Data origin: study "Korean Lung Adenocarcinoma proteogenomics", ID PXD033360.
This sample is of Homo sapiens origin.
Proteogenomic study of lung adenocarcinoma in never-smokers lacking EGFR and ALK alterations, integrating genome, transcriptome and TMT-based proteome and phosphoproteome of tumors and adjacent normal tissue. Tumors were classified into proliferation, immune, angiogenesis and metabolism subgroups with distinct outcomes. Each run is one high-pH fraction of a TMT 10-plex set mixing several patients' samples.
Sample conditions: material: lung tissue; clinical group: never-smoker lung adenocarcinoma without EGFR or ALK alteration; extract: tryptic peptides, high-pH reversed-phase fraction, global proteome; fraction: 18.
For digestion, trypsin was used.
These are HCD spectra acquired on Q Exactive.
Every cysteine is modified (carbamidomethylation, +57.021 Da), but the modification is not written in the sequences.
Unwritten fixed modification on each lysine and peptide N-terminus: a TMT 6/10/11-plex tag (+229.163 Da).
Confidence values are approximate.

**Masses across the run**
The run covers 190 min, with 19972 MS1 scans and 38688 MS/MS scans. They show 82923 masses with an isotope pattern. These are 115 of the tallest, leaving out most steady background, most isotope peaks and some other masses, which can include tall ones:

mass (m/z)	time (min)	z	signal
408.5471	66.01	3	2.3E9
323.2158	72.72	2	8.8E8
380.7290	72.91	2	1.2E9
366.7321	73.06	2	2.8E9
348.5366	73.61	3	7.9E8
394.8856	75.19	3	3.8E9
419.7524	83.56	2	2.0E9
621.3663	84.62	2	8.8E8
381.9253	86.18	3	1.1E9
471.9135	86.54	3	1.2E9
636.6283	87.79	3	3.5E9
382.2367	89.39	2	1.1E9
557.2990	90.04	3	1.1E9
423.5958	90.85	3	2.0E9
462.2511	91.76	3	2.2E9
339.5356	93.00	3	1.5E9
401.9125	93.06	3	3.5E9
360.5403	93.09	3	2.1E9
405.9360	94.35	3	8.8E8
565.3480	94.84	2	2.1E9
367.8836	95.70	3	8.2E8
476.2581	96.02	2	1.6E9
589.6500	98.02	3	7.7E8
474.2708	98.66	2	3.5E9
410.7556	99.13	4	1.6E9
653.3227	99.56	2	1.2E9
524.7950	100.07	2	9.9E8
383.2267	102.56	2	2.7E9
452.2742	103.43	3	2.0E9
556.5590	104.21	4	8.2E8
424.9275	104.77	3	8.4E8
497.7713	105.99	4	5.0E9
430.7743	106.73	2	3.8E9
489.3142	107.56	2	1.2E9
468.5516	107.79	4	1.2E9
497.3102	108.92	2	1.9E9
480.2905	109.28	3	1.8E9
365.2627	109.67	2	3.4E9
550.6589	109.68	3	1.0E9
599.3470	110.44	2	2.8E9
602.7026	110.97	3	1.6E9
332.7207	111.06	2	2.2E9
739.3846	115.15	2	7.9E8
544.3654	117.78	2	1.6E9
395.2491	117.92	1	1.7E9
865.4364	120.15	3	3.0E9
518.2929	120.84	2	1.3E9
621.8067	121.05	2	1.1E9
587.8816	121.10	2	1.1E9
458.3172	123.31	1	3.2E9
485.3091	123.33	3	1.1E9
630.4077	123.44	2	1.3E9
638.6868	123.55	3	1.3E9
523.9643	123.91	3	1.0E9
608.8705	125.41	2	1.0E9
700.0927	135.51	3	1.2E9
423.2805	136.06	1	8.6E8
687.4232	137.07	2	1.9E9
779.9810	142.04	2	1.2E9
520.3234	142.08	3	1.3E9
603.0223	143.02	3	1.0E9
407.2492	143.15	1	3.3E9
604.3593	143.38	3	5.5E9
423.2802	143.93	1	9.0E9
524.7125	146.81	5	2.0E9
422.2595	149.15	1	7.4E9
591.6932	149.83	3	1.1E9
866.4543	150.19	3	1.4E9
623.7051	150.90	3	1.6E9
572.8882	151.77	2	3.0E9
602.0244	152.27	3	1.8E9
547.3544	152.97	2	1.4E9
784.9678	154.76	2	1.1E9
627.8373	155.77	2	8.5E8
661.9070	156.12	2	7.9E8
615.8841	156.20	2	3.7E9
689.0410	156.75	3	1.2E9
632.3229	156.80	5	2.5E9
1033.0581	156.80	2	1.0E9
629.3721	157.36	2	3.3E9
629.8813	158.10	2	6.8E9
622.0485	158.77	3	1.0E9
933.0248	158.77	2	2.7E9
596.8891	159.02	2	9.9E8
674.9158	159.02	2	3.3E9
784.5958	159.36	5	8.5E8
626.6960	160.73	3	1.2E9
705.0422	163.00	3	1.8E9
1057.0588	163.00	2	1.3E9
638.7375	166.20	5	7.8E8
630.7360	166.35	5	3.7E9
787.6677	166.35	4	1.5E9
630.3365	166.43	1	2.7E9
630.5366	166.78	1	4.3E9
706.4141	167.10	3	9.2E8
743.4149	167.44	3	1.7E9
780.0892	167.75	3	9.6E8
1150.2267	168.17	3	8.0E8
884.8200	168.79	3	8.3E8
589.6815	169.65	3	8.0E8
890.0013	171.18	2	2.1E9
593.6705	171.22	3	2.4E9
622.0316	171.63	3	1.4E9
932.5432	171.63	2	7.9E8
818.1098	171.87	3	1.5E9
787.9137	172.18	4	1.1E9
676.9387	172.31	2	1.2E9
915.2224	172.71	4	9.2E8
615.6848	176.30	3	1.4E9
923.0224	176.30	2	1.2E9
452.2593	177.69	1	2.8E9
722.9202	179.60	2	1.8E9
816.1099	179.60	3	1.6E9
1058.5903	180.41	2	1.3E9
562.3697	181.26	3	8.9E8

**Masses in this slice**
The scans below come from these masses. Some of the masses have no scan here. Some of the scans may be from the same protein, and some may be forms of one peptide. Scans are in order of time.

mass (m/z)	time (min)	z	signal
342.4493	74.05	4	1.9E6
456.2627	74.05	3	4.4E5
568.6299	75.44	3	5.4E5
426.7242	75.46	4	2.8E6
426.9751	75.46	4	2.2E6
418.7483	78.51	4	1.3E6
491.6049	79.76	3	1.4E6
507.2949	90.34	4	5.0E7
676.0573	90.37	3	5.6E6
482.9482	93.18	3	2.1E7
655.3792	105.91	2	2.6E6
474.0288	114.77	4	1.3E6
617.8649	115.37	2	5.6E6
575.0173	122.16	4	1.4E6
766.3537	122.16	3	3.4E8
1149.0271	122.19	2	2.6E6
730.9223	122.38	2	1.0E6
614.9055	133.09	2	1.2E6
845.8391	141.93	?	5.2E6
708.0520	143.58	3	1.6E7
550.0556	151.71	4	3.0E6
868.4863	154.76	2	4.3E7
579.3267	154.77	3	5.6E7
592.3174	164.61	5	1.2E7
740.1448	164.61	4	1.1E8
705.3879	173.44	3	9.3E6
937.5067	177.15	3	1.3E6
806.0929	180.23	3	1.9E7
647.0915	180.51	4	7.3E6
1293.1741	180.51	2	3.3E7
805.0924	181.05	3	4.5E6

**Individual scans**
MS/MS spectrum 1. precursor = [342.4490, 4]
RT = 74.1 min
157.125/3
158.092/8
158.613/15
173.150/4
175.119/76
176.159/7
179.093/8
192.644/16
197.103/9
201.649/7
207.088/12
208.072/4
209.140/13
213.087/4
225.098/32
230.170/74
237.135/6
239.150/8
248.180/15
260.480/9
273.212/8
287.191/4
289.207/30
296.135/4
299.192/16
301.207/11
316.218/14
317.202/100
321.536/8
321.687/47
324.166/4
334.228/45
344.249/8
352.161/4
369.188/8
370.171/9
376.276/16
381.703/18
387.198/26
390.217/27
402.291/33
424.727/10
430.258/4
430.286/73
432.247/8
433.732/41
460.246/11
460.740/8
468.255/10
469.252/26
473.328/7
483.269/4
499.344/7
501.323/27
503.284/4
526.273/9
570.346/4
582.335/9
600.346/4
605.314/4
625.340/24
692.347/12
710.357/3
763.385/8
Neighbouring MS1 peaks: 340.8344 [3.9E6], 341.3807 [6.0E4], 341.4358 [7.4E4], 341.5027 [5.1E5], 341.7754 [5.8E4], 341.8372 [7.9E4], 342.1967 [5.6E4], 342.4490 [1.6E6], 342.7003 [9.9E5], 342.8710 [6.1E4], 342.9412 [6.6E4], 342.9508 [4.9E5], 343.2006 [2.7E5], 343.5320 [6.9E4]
Fragment assignments: 175.119 is y1, 387.198 is y3, 321.687 is y5(2+), 390.217 is y6(2+), 260.480 is y6(3+), 433.732 is y7(2+), 469.252 is y8(2+), 317.202 is b1, 430.286 is b2, 501.323 is b3, 158.092 is y1-NH3, 369.188 is y3-H2O, 370.171 is y3-NH3, 526.273 is y4-NH3, 625.340 is y5-NH3, 381.703 is y6-NH3(2+), 424.727 is y7-H2O(2+), 460.246 is y8-H2O(2+), 460.740 is y8-NH3(2+), 570.346 is b4-H2O, 289.207 is a1, 402.291 is a2, 473.328 is a3, 197.103 is int(SH-CO), 207.088 is int(SH-H2O), 209.140 is int(HV-CO), 213.087 is int(PD), 225.098 is int(SH), 237.135 is int(HV), 296.135 is int(ASH), 324.166 is int(SHV), 468.255 is int(VRPD), 230.170 is tag ion
Proposed sequence: SIASHVRPDR, probability 0.99
Source protein: ATP-dependent RNA helicase DDX42 (DDX42, Q86XP3)

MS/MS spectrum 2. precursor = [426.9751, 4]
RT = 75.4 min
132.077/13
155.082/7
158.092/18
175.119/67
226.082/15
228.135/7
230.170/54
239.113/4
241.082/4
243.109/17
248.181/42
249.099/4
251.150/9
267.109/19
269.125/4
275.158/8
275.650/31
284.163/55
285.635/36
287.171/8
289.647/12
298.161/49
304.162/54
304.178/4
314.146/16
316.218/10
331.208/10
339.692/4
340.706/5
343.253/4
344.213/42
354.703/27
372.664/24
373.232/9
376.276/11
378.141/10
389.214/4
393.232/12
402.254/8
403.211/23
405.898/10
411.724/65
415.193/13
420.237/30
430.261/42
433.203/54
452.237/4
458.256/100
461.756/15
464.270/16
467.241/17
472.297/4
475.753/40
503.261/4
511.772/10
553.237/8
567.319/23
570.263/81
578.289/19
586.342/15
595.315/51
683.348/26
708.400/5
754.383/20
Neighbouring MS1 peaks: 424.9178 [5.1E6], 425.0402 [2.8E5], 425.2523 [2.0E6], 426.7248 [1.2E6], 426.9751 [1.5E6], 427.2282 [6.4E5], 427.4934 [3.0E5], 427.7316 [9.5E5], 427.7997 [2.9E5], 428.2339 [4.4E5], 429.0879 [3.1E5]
Fragment assignments: 175.119 is y1, 304.162 is y2, 433.203 is y3, 570.263 is y4, 285.635 is y4(2+), 683.348 is y5, 754.383 is y6, 344.213 is b1, 458.256 is b2, 595.315 is b3, 298.161 is b3(2+), 708.400 is b4, 354.703 is b4(2+), 411.724 is b5(2+), 475.753 is b6(2+), 158.092 is y1-NH3, 415.193 is y3-H2O, 553.237 is y4-NH3, 578.289 is b3-NH3, 289.647 is b3-NH3(2+), 403.211 is b5-NH3(2+), 467.241 is b6-NH3(2+), 316.218 is a1, 430.261 is a2, 567.319 is a3, 228.135 is int(LN), 239.113 is int(HE-CO), 243.109 is int(NQ), 249.099 is int(HE-H2O), 251.150 is int(HL), 267.109 is int(HE), 314.146 is int(NQA), 230.170 is tag ion
Proposed sequence: NNHLNQAIHEER via the M+1 peak, probability 0.99
Source protein: RalA-binding protein 1 (RALBP1, Q15311)

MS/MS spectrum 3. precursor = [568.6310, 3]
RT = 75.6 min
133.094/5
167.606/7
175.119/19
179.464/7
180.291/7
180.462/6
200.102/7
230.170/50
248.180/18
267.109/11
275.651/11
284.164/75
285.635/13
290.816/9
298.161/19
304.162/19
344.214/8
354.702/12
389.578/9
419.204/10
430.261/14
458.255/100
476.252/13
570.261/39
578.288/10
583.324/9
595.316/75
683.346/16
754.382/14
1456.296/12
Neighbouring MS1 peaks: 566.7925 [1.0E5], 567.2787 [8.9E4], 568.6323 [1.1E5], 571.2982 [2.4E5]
Fragment assignments: 175.119 is y1, 304.162 is y2, 570.261 is y4, 285.635 is y4(2+), 683.346 is y5, 754.382 is y6, 344.214 is b1, 458.255 is b2, 595.316 is b3, 298.161 is b3(2+), 354.702 is b4(2+), 578.288 is b3-NH3, 430.261 is a2, 200.102 is int(QA), 267.109 is int(HE), 230.170 is tag ion
Proposed sequence: NNHLNQAIHEER, probability 0.99
Source protein: RalA-binding protein 1 (RALBP1, Q15311)

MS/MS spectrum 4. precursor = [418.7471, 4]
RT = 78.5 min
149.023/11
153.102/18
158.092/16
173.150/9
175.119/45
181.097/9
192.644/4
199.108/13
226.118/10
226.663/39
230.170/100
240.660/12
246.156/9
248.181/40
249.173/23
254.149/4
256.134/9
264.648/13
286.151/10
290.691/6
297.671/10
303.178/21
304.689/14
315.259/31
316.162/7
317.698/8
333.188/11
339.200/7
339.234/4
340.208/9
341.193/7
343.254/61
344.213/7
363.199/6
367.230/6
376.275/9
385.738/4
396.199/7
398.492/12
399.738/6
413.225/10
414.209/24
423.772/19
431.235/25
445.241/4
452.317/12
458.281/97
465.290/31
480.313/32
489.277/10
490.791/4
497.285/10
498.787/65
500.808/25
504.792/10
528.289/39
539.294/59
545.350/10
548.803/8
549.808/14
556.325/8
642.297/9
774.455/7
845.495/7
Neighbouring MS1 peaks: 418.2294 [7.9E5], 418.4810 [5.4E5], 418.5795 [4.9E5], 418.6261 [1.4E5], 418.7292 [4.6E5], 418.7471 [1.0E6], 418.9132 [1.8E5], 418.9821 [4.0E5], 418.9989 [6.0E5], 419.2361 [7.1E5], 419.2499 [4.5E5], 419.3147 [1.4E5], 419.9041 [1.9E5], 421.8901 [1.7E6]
Fragment assignments: 175.119 is y1, 333.188 is y3, 489.277 is y5, 423.772 is y6(2+), 497.285 is y7(2+), 343.254 is b1, 480.313 is b2, 240.660 is b2(2+), 304.689 is b3(2+), 340.208 is b4(2+), 158.092 is y1-NH3, 316.162 is y3-NH3, 465.290 is y7-CH4SO(2+), 315.259 is a1, 452.317 is a2, 230.170 is tag ion
Proposed sequence: LHQAM[+15.9949]KGVGTR, probability 0.99
Source protein: Annexin A1 (ANXA1, P04083)

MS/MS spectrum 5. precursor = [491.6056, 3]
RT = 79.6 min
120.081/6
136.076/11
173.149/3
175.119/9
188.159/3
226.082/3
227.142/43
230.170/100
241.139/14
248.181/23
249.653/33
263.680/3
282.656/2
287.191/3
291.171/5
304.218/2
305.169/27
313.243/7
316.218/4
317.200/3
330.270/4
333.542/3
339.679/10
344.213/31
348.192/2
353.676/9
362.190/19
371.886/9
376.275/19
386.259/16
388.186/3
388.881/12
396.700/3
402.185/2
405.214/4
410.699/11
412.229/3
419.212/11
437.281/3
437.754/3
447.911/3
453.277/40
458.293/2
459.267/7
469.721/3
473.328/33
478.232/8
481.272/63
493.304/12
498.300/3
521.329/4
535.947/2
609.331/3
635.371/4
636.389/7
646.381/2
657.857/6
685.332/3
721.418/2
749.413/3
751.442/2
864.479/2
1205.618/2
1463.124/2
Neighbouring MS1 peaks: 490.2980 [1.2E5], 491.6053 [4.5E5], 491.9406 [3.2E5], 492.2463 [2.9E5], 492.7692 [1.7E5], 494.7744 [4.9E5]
Fragment assignments: 473.328 is y2, 636.389 is y3, 864.479 is y5, 287.191 is b1, 344.213 is b2, 481.272 is b3, 241.139 is b3(2+), 609.331 is b4, 305.169 is b4(2+), 362.190 is b5(2+), 419.212 is b6(2+), 353.676 is b5-NH3(2+), 410.699 is b6-NH3(2+), 316.218 is a2, 453.277 is a3, 521.329 is int(YK), 635.371 is int(NYK), 749.413 is int(NNYK), 136.076 is immonium Y, 230.170 is tag ion
Proposed sequence: GGHQNNYKP, probability 0.99
Source protein: Heterogeneous nuclear ribonucleoprotein A/B (HNRNPAB, Q99729)

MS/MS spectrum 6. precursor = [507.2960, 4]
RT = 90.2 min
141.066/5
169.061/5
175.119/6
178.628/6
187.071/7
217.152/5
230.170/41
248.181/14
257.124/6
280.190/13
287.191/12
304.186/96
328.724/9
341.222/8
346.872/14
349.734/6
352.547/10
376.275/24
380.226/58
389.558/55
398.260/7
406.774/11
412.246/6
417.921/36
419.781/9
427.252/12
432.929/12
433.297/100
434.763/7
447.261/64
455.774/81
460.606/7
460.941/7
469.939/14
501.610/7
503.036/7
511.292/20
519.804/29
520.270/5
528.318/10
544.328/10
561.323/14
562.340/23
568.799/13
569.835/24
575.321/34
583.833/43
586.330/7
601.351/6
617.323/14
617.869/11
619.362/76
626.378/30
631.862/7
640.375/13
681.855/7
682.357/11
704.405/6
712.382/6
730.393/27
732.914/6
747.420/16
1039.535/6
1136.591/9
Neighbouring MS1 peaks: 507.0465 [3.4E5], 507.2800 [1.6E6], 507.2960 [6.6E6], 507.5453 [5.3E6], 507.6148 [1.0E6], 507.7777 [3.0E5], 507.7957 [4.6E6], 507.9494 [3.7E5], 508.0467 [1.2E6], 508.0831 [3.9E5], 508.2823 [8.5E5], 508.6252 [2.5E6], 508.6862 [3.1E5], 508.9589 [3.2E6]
Fragment assignments: 376.275 is y1, 433.297 is y2, 217.152 is y2(2+), 562.340 is y3, 619.362 is y4, 747.420 is y5, 349.734 is b4(2+), 398.260 is b5(2+), 455.774 is b6(2+), 304.186 is b6(3+), 519.804 is b7(2+), 346.872 is b7(3+), 583.833 is b8(2+), 389.558 is b8(3+), 640.375 is b9(2+), 427.252 is b9(3+), 704.405 is b10(2+), 469.939 is b10(3+), 732.914 is b11(2+), 544.328 is y3-H2O, 601.351 is y4-H2O, 730.393 is y5-NH3, 341.222 is b4-NH3(2+), 447.261 is b6-NH3(2+), 511.292 is b7-NH3(2+), 575.321 is b8-NH3(2+), 631.862 is b9-NH3(2+), 503.036 is precursor-NH3(4+), 169.061 is int(GE-H2O), 187.071 is int(GE), 257.124 is int(QQ), 230.170 is tag ion
Proposed sequence: VGRRPDQQLQGEGK, probability 0.99
Source protein: SERPINE1 mRNA-binding protein 1 (SERBP1, Q8NC51)

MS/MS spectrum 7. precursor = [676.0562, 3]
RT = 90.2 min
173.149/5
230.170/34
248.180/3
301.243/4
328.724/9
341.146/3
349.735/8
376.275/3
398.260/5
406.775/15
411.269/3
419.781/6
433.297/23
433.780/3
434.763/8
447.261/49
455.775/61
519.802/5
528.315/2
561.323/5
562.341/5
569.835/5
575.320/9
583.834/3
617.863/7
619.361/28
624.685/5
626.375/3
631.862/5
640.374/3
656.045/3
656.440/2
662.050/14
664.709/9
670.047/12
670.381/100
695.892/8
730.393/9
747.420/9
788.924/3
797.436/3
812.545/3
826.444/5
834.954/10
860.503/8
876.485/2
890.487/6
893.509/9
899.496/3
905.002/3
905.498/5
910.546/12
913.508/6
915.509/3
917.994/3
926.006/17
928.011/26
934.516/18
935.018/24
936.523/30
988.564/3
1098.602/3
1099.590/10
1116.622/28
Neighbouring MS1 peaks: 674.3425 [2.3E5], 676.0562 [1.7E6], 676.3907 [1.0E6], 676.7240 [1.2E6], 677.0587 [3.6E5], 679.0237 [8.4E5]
Same neutral mass as scan 6, in a different charge state and at about the same time. Recurring here: that scan's b7(2+), b8(2+), b9(2+), y1, y2, y3, y4 and y5.
Fragment assignments: 376.275 is y1, 433.297 is y2, 562.341 is y3, 619.361 is y4, 747.420 is y5, 860.503 is y6, 988.564 is y7, 1116.622 is y8, 349.735 is b4(2+), 398.260 is b5(2+), 910.546 is b6, 455.775 is b6(2+), 519.802 is b7(2+), 583.834 is b8(2+), 640.374 is b9(2+), 797.436 is b12(2+), 730.393 is y5-NH3, 1098.602 is y8-H2O, 1099.590 is y8-NH3, 893.509 is b6-NH3, 447.261 is b6-NH3(2+), 575.320 is b8-NH3(2+), 631.862 is b9-NH3(2+), 695.892 is b10-NH3(2+), 788.924 is b12-NH3(2+), 301.243 is a1, 670.047 is precursor-H2O(3+), 670.381 is precursor-NH3(3+), 341.146 is int(PDQ), 230.170 is tag ion
Proposed sequence: VGRRPDQQLQGEGK, probability 0.99
Source protein: SERPINE1 mRNA-binding protein 1 (SERBP1, Q8NC51)

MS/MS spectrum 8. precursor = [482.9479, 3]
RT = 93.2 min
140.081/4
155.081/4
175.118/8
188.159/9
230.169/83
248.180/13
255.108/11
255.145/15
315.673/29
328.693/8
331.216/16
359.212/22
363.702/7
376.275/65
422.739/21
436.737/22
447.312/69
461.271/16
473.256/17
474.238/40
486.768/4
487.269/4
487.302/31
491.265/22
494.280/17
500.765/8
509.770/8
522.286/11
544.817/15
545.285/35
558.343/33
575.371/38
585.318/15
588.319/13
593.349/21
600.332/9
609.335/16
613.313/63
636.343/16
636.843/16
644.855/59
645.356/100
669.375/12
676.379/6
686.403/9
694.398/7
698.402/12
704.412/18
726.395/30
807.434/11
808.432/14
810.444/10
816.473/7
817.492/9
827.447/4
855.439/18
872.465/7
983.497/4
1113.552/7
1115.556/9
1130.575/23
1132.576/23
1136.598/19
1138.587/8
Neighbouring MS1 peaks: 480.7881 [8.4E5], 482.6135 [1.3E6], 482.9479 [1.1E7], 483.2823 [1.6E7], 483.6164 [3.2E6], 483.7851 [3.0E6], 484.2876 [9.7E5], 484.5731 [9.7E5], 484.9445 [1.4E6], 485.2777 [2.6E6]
Fragment assignments: 376.275 is y1, 447.312 is y2, 575.371 is y3, 704.412 is y4, 817.492 is y5, 487.302 is y6(2+), 544.817 is y7(2+), 359.212 is b1, 474.238 is b2, 315.673 is b3(2+), 872.465 is b5, 436.737 is b5(2+), 500.765 is b6(2+), 558.343 is y3-NH3, 686.403 is y4-H2O, 613.313 is b3-NH3, 726.395 is b4-NH3, 363.702 is b4-NH3(2+), 855.439 is b5-NH3, 983.497 is b6-NH3, 331.216 is a1, 230.169 is tag ion
Proposed sequence: EDRLEQAK, probability 0.99
Source protein: Stimulator of interferon genes protein (STING1, Q86WV6)

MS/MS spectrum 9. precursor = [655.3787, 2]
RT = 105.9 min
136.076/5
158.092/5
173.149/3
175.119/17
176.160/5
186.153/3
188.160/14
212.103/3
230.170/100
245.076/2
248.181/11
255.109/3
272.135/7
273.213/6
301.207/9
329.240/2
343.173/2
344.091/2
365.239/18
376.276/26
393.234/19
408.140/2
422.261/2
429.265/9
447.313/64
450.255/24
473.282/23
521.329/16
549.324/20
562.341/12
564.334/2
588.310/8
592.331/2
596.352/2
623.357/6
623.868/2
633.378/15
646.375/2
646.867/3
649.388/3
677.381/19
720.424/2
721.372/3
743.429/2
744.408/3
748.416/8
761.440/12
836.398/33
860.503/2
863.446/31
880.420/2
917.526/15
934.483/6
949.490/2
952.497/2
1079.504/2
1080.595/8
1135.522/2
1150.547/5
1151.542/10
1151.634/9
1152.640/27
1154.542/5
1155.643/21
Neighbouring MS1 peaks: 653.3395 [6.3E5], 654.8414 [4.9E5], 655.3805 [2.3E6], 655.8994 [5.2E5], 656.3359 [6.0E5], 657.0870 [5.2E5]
Fragment assignments: 376.276 is y1, 447.313 is y2, 562.341 is y3, 633.378 is y4, 761.440 is y5, 860.503 is y6, 917.526 is y7, 393.234 is b1, 450.255 is b2, 549.324 is b3, 677.381 is b4, 748.416 is b5, 863.446 is b6, 934.483 is b7, 743.429 is y5-H2O, 744.408 is y5-NH3, 365.239 is a1, 422.261 is a2, 521.329 is a3, 649.388 is a4, 720.424 is a5, 646.375 is precursor-H2O(2+), 646.867 is precursor-NH3(2+), 136.076 is immonium Y, 230.170 is tag ion
Proposed sequence: YGVQADAK, probability 0.99
Source protein: Fermitin family homolog 1 (FERMT1, Q9BQL6)
Likely also present: AQYEDIANR, charge 2, m/z 654.84; its peaks: 175.119 is y1, 429.265 is b2, 473.282 is y4, 588.310 is y5, 592.331 is b3, 721.372 is b4, 836.398 is b5, 880.420 is y7

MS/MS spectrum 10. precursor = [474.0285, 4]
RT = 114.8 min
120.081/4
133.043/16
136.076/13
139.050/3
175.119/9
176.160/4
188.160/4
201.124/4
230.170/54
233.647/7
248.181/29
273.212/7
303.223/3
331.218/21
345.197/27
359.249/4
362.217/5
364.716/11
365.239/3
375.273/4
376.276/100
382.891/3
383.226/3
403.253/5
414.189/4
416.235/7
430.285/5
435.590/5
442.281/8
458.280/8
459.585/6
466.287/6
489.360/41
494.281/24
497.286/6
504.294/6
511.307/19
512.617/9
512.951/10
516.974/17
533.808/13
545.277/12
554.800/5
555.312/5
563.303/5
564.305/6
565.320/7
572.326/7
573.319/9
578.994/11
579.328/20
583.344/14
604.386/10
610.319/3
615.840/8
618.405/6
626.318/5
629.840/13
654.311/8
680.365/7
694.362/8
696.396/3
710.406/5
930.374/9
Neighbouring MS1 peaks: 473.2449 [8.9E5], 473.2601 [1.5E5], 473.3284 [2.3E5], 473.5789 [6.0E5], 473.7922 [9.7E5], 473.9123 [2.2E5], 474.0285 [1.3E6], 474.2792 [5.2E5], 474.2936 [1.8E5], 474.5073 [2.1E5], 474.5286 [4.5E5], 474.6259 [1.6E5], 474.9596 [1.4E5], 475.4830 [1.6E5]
Fragment assignments: 376.276 is y1, 489.360 is y2, 618.405 is y3, 533.808 is y6(2+), 583.344 is y7(2+), 516.974 is y10(3+), 345.197 is b1, 458.280 is b2, 572.326 is b3, 364.716 is b4(2+), 382.891 is b7(3+), 359.249 is y1-NH3, 565.320 is b7-NH3(2+), 629.840 is b8-NH3(2+), 694.362 is b9-NH3(2+), 430.285 is a2, 136.076 is immonium Y, 230.170 is tag ion, 383.226 is b7(3+)+i
Proposed sequence: DINRVYREELK, probability 0.99
Source protein: Annexin A1 (ANXA1, P04083)

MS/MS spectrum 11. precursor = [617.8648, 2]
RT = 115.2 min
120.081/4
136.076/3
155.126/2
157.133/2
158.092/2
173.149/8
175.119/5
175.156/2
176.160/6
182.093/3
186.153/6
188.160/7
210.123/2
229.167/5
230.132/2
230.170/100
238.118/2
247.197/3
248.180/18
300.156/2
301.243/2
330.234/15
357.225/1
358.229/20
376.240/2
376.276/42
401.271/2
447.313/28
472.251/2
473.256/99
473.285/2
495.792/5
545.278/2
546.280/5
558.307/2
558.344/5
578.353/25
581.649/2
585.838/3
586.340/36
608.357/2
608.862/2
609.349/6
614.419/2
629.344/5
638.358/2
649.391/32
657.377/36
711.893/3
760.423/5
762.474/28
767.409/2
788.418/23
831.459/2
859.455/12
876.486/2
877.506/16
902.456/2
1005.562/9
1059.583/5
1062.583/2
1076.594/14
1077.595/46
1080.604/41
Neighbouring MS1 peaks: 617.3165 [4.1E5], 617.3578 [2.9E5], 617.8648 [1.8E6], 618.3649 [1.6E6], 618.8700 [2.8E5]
Fragment assignments: 376.276 is y1, 447.313 is y2, 578.353 is y3, 649.391 is y4, 762.474 is y5, 877.506 is y6, 358.229 is b1, 473.256 is b2, 586.340 is b3, 657.377 is b4, 788.418 is b5, 859.455 is b6, 330.234 is a1, 558.344 is a3, 760.423 is a5, 831.459 is a6, 608.862 is precursor-H2O(2+), 609.349 is precursor-NH3(2+), 300.156 is int(DIA), 230.170 is tag ion
Proposed sequence: QDIAMAK, probability 0.99
Source protein: Signal recognition particle receptor subunit beta (SRPRB, Q9Y5M8)

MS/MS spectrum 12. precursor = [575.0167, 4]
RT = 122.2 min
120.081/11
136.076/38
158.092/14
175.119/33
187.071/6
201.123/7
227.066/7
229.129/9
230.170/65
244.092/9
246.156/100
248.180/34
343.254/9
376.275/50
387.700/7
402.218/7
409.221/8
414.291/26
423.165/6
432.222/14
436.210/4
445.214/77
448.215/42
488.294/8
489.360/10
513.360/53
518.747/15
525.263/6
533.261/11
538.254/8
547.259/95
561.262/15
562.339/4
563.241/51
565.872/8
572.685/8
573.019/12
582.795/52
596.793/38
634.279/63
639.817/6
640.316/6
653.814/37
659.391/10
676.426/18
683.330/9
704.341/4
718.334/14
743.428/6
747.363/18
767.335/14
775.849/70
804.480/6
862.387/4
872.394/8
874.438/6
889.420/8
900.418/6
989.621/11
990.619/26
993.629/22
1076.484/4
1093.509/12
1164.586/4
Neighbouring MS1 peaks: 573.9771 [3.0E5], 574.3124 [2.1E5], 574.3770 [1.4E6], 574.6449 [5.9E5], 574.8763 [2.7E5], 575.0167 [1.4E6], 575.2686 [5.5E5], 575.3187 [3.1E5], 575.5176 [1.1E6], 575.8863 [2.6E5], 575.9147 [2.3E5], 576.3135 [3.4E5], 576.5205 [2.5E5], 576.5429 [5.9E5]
Fragment assignments: 175.119 is y1, 246.156 is y2, 448.215 is y4, 563.241 is y5, 634.279 is y6, 747.363 is y7, 862.387 is y8, 402.218 is b2, 387.700 is b5(2+), 889.420 is b6, 445.214 is b6(2+), 518.747 is b7(2+), 1093.509 is b8, 547.259 is b8(2+), 596.793 is b9(2+), 653.814 is b10(2+), 718.334 is b11(2+), 775.849 is b12(2+), 158.092 is y1-NH3, 229.129 is y2-NH3, 872.394 is b6-NH3, 436.210 is b6-H2O(2+), 1076.484 is b8-NH3, 538.254 is b8-H2O(2+), 767.335 is b12-NH3(2+), 187.071 is int(AD), 244.092 is int(NE), 120.081 is immonium F, 230.170 is tag ion
Proposed sequence: GDRSEDFGVNEDLADSDAR, probability 0.99
Source protein: Annexin A1 (ANXA1, P04083)

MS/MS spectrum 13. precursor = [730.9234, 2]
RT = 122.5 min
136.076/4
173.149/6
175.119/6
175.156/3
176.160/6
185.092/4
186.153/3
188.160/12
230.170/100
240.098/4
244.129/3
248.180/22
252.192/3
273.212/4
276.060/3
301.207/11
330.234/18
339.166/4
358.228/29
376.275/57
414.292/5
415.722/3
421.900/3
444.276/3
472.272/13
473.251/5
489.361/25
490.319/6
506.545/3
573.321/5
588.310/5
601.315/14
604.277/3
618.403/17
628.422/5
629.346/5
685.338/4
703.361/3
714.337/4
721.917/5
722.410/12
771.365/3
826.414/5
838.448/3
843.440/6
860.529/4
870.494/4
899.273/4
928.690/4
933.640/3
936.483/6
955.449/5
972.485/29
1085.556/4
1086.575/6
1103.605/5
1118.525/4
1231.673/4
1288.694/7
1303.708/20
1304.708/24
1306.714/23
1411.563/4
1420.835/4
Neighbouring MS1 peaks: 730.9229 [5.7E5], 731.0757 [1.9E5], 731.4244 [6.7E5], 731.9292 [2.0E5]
Fragment assignments: 376.275 is y1, 489.361 is y2, 618.403 is y3, 860.529 is y5, 1103.605 is y7, 358.228 is b1, 472.272 is b2, 601.315 is b3, 843.440 is b5, 972.485 is b6, 1085.556 is b7, 826.414 is b5-NH3, 955.449 is b6-NH3, 330.234 is a1, 444.276 is a2, 573.321 is a3, 721.917 is precursor-H2O(2+), 722.410 is precursor-NH3(2+), 230.170 is tag ion
Proposed sequence: QNEELEIK, probability 0.99
Source protein: RalA-binding protein 1 (RALBP1, Q15311)

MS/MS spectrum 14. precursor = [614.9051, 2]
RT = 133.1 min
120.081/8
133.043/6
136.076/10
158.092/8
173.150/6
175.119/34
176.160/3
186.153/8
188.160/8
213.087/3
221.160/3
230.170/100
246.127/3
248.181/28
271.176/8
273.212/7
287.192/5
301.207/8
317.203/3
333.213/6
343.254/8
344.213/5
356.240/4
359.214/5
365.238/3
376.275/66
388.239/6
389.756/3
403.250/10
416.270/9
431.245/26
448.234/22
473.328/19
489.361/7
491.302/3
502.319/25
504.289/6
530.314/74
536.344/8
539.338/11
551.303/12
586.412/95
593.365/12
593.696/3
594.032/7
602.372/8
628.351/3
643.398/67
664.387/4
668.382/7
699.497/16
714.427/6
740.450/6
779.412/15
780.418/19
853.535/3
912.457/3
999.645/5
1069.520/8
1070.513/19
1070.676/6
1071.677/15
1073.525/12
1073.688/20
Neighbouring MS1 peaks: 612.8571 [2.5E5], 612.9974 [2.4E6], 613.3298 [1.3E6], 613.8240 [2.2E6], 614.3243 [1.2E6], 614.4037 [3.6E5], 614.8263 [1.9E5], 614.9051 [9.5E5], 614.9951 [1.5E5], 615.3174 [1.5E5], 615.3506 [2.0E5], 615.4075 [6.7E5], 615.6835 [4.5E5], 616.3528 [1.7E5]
Fragment assignments: 376.275 is y1, 489.361 is y2, 586.412 is y3, 699.497 is y4, 287.192 is b1, 344.213 is b2, 431.245 is b3, 530.314 is b4, 643.398 is b5, 740.450 is b6, 853.535 is b7, 403.250 is a3, 502.319 is a4, 230.170 is tag ion
Proposed sequence: GGSVIPIK, probability 0.99
Source protein: Neutral alpha-glucosidase C (GANC, Q8TET4)

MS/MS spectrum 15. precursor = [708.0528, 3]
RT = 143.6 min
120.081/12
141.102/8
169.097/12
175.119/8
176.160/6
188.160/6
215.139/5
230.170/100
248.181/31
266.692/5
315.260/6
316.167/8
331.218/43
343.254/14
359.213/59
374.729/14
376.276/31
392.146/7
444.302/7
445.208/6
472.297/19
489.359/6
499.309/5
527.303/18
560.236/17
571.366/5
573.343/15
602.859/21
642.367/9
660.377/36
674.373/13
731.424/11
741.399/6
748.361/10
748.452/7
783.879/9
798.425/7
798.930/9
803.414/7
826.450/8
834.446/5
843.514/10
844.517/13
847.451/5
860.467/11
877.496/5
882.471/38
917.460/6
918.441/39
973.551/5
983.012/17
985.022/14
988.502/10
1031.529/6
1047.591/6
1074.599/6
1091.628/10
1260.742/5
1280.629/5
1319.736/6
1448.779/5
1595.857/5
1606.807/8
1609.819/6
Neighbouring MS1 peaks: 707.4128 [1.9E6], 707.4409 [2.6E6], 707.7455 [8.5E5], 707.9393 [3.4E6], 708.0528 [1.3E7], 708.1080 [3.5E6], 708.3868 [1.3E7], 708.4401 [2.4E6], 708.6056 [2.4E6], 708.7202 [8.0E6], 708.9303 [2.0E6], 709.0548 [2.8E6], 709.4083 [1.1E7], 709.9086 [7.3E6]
Fragment assignments: 376.276 is y1, 266.692 is y2(2+), 748.452 is y4, 374.729 is y4(2+), 877.496 is y5, 1091.628 is y7, 602.859 is y8(2+), 1319.736 is y9, 660.377 is y9(2+), 1448.779 is y10, 1595.857 is y11, 798.425 is y11(2+), 882.471 is y13(2+), 359.213 is b1, 527.303 is b3, 674.373 is b4, 803.414 is b5, 918.441 is b6, 1031.529 is b7, 731.424 is y4-NH3, 860.467 is y5-NH3, 973.551 is y6-NH3, 1074.599 is y7-NH3, 499.309 is a3, 141.102 is int(PA-CO), 169.097 is int(PA), 215.139 is int(IT), 316.167 is int(PAF), 392.146 is int(FED), 445.208 is int(PAFE), 560.236 is int(PAFED), 120.081 is immonium F, 230.170 is tag ion, 798.930 is y11(2+)+i
Proposed sequence: EPAFEDITLESERK, probability 0.99
Source protein: Pre-mRNA-processing factor 40 homolog A (PRPF40A, O75400)

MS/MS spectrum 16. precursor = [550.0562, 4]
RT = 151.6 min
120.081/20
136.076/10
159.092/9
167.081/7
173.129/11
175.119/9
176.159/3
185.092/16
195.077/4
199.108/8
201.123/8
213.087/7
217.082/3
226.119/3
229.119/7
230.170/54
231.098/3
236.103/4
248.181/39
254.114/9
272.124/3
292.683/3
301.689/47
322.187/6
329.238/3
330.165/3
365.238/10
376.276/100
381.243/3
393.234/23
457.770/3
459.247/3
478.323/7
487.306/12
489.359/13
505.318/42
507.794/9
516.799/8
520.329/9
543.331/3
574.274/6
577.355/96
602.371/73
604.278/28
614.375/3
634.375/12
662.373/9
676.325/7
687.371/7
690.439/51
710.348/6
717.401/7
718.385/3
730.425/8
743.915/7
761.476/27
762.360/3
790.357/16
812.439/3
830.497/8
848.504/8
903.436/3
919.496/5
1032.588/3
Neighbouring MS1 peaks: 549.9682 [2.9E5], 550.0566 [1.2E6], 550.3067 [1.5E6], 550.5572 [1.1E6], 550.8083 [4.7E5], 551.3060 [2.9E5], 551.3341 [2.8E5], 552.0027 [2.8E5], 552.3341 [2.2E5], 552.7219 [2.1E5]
Fragment assignments: 376.276 is y1, 505.318 is y2, 602.371 is y3, 301.689 is y3(2+), 717.401 is y4, 919.496 is y6, 393.234 is b1, 577.355 is b3, 690.439 is b4, 761.476 is b5, 848.504 is b6, 487.306 is y2-H2O, 292.683 is y3-H2O(2+), 830.497 is b6-H2O, 1032.588 is b8-H2O, 365.238 is a1, 478.323 is a2, 173.129 is int(TV-CO), 185.092 is int(DP-CO), 201.123 is int(TV), 213.087 is int(DP), 217.082 is int(TD), 229.119 is int(VE), 231.098 is int(ET), 330.165 is int(TVE), 136.076 is immonium Y, 230.170 is tag ion
Proposed sequence: YIAIASTTVETTDPEK, probability 0.99
Source protein: Rab GDP dissociation inhibitor alpha (GDI1, P31150)

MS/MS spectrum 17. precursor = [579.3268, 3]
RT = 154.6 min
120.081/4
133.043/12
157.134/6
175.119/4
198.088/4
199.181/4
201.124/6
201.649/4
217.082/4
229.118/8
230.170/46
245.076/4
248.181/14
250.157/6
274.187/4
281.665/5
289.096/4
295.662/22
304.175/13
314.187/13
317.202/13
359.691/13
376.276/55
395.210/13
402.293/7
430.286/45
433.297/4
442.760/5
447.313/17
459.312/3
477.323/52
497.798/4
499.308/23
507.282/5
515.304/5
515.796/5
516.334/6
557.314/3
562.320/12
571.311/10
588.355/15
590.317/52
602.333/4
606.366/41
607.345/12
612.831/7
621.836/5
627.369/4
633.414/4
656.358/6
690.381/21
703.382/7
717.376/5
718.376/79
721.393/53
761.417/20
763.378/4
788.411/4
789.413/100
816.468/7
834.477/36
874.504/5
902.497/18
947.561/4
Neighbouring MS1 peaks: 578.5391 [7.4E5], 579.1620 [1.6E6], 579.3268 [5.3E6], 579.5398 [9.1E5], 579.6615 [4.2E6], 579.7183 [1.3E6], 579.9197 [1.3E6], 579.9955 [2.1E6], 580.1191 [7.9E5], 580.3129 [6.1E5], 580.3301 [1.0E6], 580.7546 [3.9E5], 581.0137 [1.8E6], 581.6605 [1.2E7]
Fragment assignments: 376.276 is y1, 477.323 is y2, 606.366 is y3, 721.393 is y4, 834.477 is y5, 947.561 is y6, 317.202 is b1, 430.286 is b2, 590.317 is b3, 718.376 is b4, 789.413 is b5, 902.497 is b6, 459.312 is y2-H2O, 588.355 is y3-H2O, 703.382 is y4-H2O, 816.468 is y5-H2O, 402.293 is a2, 562.320 is a3, 690.381 is a4, 761.417 is a5, 874.504 is a6, 201.124 is int(LD-CO), 217.082 is int(DE-CO), 229.118 is int(LD), 245.076 is int(DE), 289.096 is int(CQ), 133.043 is immonium C(cam), 230.170 is tag ion
Proposed sequence: SLCQAILDETK, probability 0.99
Source protein: Annexin A1 (ANXA1, P04083)

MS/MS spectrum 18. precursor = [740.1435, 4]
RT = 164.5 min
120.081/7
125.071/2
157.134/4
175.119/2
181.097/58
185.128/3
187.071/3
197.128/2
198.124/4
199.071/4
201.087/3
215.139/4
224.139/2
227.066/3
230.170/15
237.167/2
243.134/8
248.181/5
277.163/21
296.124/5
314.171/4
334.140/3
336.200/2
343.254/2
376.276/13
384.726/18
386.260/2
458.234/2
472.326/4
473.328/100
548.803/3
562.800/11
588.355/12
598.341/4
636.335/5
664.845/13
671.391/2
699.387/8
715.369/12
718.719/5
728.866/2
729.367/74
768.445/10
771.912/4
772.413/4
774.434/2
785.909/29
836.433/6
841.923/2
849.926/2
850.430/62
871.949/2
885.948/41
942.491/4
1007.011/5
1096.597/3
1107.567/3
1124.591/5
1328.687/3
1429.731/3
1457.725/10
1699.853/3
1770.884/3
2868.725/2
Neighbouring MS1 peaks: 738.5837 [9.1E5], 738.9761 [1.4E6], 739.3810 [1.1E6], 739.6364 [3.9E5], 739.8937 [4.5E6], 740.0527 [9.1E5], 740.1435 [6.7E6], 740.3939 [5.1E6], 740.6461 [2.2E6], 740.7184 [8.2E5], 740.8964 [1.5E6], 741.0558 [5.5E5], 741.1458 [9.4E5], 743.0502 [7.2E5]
Fragment assignments: 376.276 is y1, 473.328 is y2, 237.167 is y2(2+), 588.355 is y3, 343.254 is b1, 1124.591 is b7, 562.800 is b7(2+), 636.335 is b8(2+), 1328.687 is b9, 664.845 is b9(2+), 1457.725 is b10, 729.367 is b10(2+), 785.909 is b11(2+), 1699.853 is b12, 850.430 is b12(2+), 1770.884 is b13, 885.948 is b13(2+), 942.491 is b14(2+), 1007.011 is b15(2+), 671.391 is y4-CH4SO, 768.445 is y5-CH4SO, 774.434 is b4-NH3, 1107.567 is b7-NH3, 841.923 is b12-NH3(2+), 1096.597 is a7, 1429.731 is a10, 157.134 is int(AI-CO), 185.128 is int(AI), 187.071 is int(GE), 201.087 is int(EA), 215.139 is int(EI-CO), 243.134 is int(EI), 314.171 is int(IEA), 334.140 is int(FGE), 120.081 is immonium F, 230.170 is tag ion
Proposed sequence: IREYFGEFGEIEAIELPM[+15.9949]DPK, probability 0.90
Source protein: Heterogeneous nuclear ribonucleoprotein A/B (HNRNPAB, Q99729)

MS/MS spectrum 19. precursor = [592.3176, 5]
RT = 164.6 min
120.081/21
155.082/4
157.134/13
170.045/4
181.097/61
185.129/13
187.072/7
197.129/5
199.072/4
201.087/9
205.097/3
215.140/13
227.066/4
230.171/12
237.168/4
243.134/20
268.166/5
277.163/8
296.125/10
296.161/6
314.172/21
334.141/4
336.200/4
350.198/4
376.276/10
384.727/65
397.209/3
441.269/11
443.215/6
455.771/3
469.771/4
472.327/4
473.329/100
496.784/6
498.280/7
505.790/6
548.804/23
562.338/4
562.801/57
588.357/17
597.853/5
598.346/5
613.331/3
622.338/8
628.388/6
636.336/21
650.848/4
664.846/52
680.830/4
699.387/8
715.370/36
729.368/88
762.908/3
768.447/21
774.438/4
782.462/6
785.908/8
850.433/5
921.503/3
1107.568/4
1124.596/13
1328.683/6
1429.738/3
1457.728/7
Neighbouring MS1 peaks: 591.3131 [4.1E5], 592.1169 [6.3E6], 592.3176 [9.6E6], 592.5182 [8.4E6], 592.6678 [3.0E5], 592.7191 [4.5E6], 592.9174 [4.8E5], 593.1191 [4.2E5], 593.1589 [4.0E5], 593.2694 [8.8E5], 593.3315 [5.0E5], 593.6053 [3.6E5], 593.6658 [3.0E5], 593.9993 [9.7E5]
Same neutral mass as scan 18, in a different charge state and at about the same time. Shared peaks include that scan's b10, b10(2+), b11(2+), b12(2+), y1, y2, y2(2+) and y3.
Fragment assignments: 376.276 is y1, 473.329 is y2, 237.168 is y2(2+), 588.357 is y3, 469.771 is b5(2+), 498.280 is b6(2+), 1124.596 is b7, 562.801 is b7(2+), 636.336 is b8(2+), 1328.683 is b9, 664.846 is b9(2+), 1457.728 is b10, 729.368 is b10(2+), 785.908 is b11(2+), 850.433 is b12(2+), 768.447 is y5-CH4SO, 774.438 is b4-NH3, 921.503 is b5-NH3, 1107.568 is b7-NH3, 1429.738 is a10, 157.134 is int(AI-CO), 185.129 is int(AI), 187.072 is int(GE), 201.087 is int(EA), 205.097 is int(FG), 215.140 is int(EI-CO), 243.134 is int(EI), 296.161 is int(IEA-H2O), 314.172 is int(IEA), 334.141 is int(FGE), 443.215 is int(EIEA), 120.081 is immonium F, 230.171 is tag ion
Proposed sequence: IREYFGEFGEIEAIELPM[+15.9949]DPK, probability 0.90
Source protein: Heterogeneous nuclear ribonucleoprotein A/B (HNRNPAB, Q99729)

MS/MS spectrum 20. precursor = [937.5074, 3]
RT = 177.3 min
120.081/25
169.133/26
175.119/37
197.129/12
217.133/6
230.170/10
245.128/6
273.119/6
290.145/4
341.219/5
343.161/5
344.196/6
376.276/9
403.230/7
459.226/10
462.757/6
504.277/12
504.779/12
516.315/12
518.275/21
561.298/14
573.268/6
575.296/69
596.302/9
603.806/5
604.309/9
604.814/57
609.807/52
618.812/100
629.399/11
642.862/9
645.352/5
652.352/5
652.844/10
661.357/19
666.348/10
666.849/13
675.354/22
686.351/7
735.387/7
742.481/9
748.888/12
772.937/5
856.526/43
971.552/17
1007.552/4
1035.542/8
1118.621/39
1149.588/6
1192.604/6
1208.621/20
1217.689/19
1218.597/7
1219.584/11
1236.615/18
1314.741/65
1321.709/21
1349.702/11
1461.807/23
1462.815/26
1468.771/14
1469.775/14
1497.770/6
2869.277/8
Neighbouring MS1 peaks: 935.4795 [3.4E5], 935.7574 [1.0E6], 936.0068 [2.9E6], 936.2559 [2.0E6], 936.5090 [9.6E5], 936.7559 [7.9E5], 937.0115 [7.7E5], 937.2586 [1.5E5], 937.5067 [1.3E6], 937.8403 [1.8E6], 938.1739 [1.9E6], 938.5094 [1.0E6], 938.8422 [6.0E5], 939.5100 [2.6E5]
Fragment assignments: 175.119 is y1, 290.145 is y2, 403.230 is y3, 516.315 is y4, 629.399 is y5, 742.481 is y6, 856.526 is y7, 971.552 is y8, 1118.621 is y9, 1217.689 is y10, 1314.741 is y11, 1461.807 is y12, 1035.542 is b7, 518.275 is b7(2+), 1149.588 is b8, 575.296 is b8(2+), 1236.615 is b9, 618.812 is b9(2+), 1349.702 is b10, 675.354 is b10(2+), 748.888 is b11(2+), 273.119 is y2-NH3, 645.352 is b3-NH3, 1218.597 is b9-H2O, 1219.584 is b9-NH3, 609.807 is b9-H2O(2+), 666.348 is b10-H2O(2+), 1007.552 is a7, 1208.621 is a9, 1321.709 is a10, 169.133 is int(PV-CO), 197.129 is int(PV), 217.133 is int(FP-CO), 245.128 is int(FP), 341.219 is int(NLL), 343.161 is int(DNL), 344.196 is int(FPV), 459.226 is int(PVFD), 573.268 is int(PVFDN), 686.351 is int(PVFDNL), 120.081 is immonium F, 230.170 is tag ion, 666.849 is b10-H2O(2+)+i, 1462.815 is y12+i
Proposed sequence: REFTGSQNSIFPVFDNLLLLDR, probability 0.99
Source protein: Vacuolar protein sorting-associated protein 33A (VPS33A, Q96AX1)

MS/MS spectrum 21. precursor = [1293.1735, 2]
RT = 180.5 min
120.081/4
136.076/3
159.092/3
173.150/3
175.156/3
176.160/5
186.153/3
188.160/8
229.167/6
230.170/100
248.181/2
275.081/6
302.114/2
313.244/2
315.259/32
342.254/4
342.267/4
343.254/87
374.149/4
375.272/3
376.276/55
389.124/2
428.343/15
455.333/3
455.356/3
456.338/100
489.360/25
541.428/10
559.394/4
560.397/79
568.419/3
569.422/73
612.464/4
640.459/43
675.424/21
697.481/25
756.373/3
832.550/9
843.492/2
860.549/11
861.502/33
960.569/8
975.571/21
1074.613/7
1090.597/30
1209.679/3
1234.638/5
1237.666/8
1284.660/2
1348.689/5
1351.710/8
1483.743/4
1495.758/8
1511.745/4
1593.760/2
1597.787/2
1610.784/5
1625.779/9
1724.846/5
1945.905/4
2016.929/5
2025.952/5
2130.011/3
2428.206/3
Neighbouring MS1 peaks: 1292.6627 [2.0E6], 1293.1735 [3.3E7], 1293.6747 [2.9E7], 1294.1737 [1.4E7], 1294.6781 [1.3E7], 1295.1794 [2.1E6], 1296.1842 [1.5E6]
Fragment assignments: 376.276 is y1, 489.360 is y2, 560.397 is y3, 675.424 is y4, 861.502 is y5, 960.569 is y6, 1074.613 is y7, 1234.638 is y8, 1348.689 is y9, 1495.758 is y10, 1610.784 is y11, 1945.905 is y14, 2016.929 is y15, 2130.011 is y16, 343.254 is b1, 456.338 is b2, 569.422 is b3, 640.459 is b4, 697.481 is b5, 860.549 is b6, 975.571 is b7, 1090.597 is b8, 1237.666 is b9, 1351.710 is b10, 1511.745 is b11, 1625.779 is b12, 1724.846 is b13, 2025.952 is b15, 843.492 is y5-H2O, 1593.760 is y11-NH3, 315.259 is a1, 428.343 is a2, 541.428 is a3, 612.464 is a4, 832.550 is a6, 1209.679 is a9, 1483.743 is a11, 1597.787 is a12, 1284.660 is precursor-NH3(2+), 275.081 is int(NC), 302.114 is int(WD), 374.149 is int(CNV), 389.124 is int(NCN), 120.081 is immonium F, 136.076 is immonium Y, 159.092 is immonium W, 230.170 is tag ion
Proposed sequence: LLLAGYDDFNCNVWDALK, probability 0.99
Source protein: Guanine nucleotide-binding protein G(I)/G(S)/G(T) subunit beta-1 (GNB1, P62873)

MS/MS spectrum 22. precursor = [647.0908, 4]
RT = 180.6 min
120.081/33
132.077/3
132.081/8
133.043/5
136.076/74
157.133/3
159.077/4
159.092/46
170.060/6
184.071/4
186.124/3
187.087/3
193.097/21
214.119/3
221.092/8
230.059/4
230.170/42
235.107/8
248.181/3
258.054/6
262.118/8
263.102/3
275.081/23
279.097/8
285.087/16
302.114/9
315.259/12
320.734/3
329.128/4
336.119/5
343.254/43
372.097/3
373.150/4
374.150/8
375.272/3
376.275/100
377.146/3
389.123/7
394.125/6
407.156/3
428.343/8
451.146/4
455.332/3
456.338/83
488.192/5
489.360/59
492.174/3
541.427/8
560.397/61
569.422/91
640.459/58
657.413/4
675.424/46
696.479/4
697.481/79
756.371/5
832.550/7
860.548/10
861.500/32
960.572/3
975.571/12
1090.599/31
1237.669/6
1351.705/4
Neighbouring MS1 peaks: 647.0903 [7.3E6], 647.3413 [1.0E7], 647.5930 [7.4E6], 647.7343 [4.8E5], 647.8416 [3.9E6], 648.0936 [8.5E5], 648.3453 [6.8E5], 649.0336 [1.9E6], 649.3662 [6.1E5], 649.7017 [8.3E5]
Same neutral mass as scan 21, at another charge and at about the same time. Recurring here: that scan's b9, b10, y1, y2, y3, y4, y5 and y6.
Fragment assignments: 376.275 is y1, 489.360 is y2, 560.397 is y3, 675.424 is y4, 861.500 is y5, 960.572 is y6, 343.254 is b1, 456.338 is b2, 569.422 is b3, 640.459 is b4, 697.481 is b5, 860.548 is b6, 975.571 is b7, 1090.599 is b8, 1237.669 is b9, 1351.705 is b10, 657.413 is y4-H2O, 315.259 is a1, 428.343 is a2, 541.427 is a3, 832.550 is a6, 186.124 is int(NV-CO), 193.097 is int(GY-CO), 214.119 is int(NV), 221.092 is int(GY), 235.107 is int(DF-CO), 262.118 is int(FN), 263.102 is int(DF), 275.081 is int(NC), 279.097 is int(YD), 302.114 is int(WD), 336.119 is int(GYD), 373.150 is int(WDA), 374.150 is int(CNV), 377.146 is int(DFN), 389.123 is int(NCN), 394.125 is int(YDD), 407.156 is int(AGYD), 451.146 is int(GYDD), 488.192 is int(NCNV), 492.174 is int(DDFN), 120.081 is immonium F, 133.043 is immonium C(cam), 136.076 is immonium Y, 159.092 is immonium W, 230.170 is tag ion
Proposed sequence: LLLAGYDDFNCNVWDALK, probability 0.99
Source protein: Guanine nucleotide-binding protein G(I)/G(S)/G(T) subunit beta-1 (GNB1, P62873)

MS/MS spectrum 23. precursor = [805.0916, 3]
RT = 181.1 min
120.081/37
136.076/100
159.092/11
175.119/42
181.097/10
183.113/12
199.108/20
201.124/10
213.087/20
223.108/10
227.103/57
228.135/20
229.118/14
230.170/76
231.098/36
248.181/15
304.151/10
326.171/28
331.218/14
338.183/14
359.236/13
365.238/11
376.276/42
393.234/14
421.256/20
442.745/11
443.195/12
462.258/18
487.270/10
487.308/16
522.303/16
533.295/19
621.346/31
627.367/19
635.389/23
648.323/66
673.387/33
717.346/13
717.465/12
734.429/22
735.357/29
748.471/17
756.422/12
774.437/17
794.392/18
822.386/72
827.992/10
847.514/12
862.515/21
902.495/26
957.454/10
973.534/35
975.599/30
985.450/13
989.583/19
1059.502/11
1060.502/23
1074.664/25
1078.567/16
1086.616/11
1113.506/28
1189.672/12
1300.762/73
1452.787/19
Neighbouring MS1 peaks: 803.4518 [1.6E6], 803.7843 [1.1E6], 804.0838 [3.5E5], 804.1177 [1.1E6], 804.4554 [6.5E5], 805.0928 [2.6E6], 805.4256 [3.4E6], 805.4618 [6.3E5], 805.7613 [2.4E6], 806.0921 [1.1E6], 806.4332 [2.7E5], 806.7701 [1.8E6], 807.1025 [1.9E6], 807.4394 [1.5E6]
Fragment assignments: 175.119 is y1, 522.303 is y4, 635.389 is y5, 748.471 is y6, 862.515 is y7, 975.599 is y8, 1074.664 is y9, 1300.762 is y11, 331.218 is b1, 462.258 is b2, 533.295 is b3, 648.323 is b4, 735.357 is b5, 822.386 is b6, 985.450 is b7, 1113.506 is b8, 717.346 is b5-H2O, 794.392 is a6, 957.454 is a7, 183.113 is int(LS-H2O), 199.108 is int(PE-CO), 201.124 is int(LS), 227.103 is int(PE), 228.135 is int(LN), 229.118 is int(EV), 326.171 is int(PEV), 120.081 is immonium F, 136.076 is immonium Y, 230.170 is tag ion
Proposed sequence: TMADSSYQPEVLNILSFLR, probability 0.99
Source protein: Fermitin family homolog 1 (FERMT1, Q9BQL6)
Likely also present: YLDLILNDFVR, charge 2, m/z 805.46; its peaks: 421.256 is y3, 621.346 is b3, 734.429 is b4, 847.514 is b5, 989.583 is y8, 1189.672 is b8

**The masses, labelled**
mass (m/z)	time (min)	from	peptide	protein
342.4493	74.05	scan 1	SIASHVRPDR	DDX42
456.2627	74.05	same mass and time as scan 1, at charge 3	SIASHVRPDR	DDX42
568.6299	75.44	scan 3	NNHLNQAIHEER	RALBP1
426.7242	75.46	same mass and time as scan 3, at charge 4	NNHLNQAIHEER	RALBP1
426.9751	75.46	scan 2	NNHLNQAIHEER via the M+1 peak	RALBP1
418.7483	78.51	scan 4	LHQAM[+15.9949]KGVGTR	ANXA1
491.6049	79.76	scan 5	GGHQNNYKP	HNRNPAB
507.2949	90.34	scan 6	VGRRPDQQLQGEGK	SERBP1
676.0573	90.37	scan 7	VGRRPDQQLQGEGK	SERBP1
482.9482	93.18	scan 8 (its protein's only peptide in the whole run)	EDRLEQAK	STING1 (rests on one peptide)
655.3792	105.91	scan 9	YGVQADAK	FERMT1
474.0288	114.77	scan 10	DINRVYREELK	ANXA1
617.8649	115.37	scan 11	QDIAMAK	SRPRB
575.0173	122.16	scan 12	GDRSEDFGVNEDLADSDAR	ANXA1
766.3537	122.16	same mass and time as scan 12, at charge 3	GDRSEDFGVNEDLADSDAR	ANXA1
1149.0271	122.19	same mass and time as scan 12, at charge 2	GDRSEDFGVNEDLADSDAR	ANXA1
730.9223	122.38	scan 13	QNEELEIK	RALBP1
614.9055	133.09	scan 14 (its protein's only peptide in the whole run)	GGSVIPIK	GANC (rests on one peptide)
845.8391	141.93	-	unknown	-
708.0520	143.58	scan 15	EPAFEDITLESERK	PRPF40A
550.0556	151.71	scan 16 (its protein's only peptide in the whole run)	YIAIASTTVETTDPEK	GDI1 (rests on one peptide)
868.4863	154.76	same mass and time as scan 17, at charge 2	SLCQAILDETK	ANXA1
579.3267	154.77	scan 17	SLCQAILDETK	ANXA1
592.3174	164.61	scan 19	IREYFGEFGEIEAIELPM[+15.9949]DPK	HNRNPAB
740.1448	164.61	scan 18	IREYFGEFGEIEAIELPM[+15.9949]DPK	HNRNPAB
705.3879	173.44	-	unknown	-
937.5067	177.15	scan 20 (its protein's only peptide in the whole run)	REFTGSQNSIFPVFDNLLLLDR	VPS33A (rests on one peptide)
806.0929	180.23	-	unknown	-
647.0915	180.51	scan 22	LLLAGYDDFNCNVWDALK	GNB1
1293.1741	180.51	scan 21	LLLAGYDDFNCNVWDALK	GNB1
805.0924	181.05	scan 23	TMADSSYQPEVLNILSFLR	FERMT1

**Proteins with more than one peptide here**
- Scans 2, 3 and 13: 2 peptides of RalA-binding protein 1 (RALBP1, Q15311). These scans cover residues 562-581 of its 655 residues.
- Scans 4, 10, 12 and 17: 4 peptides of Annexin A1 (ANXA1, P04083). These scans cover residues 151-161, 186-204, 282-292 and 322-332 of its 346 residues.
- Scans 5, 18 and 19: 2 peptides of Heterogeneous nuclear ribonucleoprotein A/B (HNRNPAB, Q99729). These scans cover residues 170-190 and 323-331 of its 332 residues.
- Scans 9 and 23: 2 peptides of Fermitin family homolog 1 (FERMT1, Q9BQL6). These scans cover residues 80-87 and 476-494 of its 677 residues.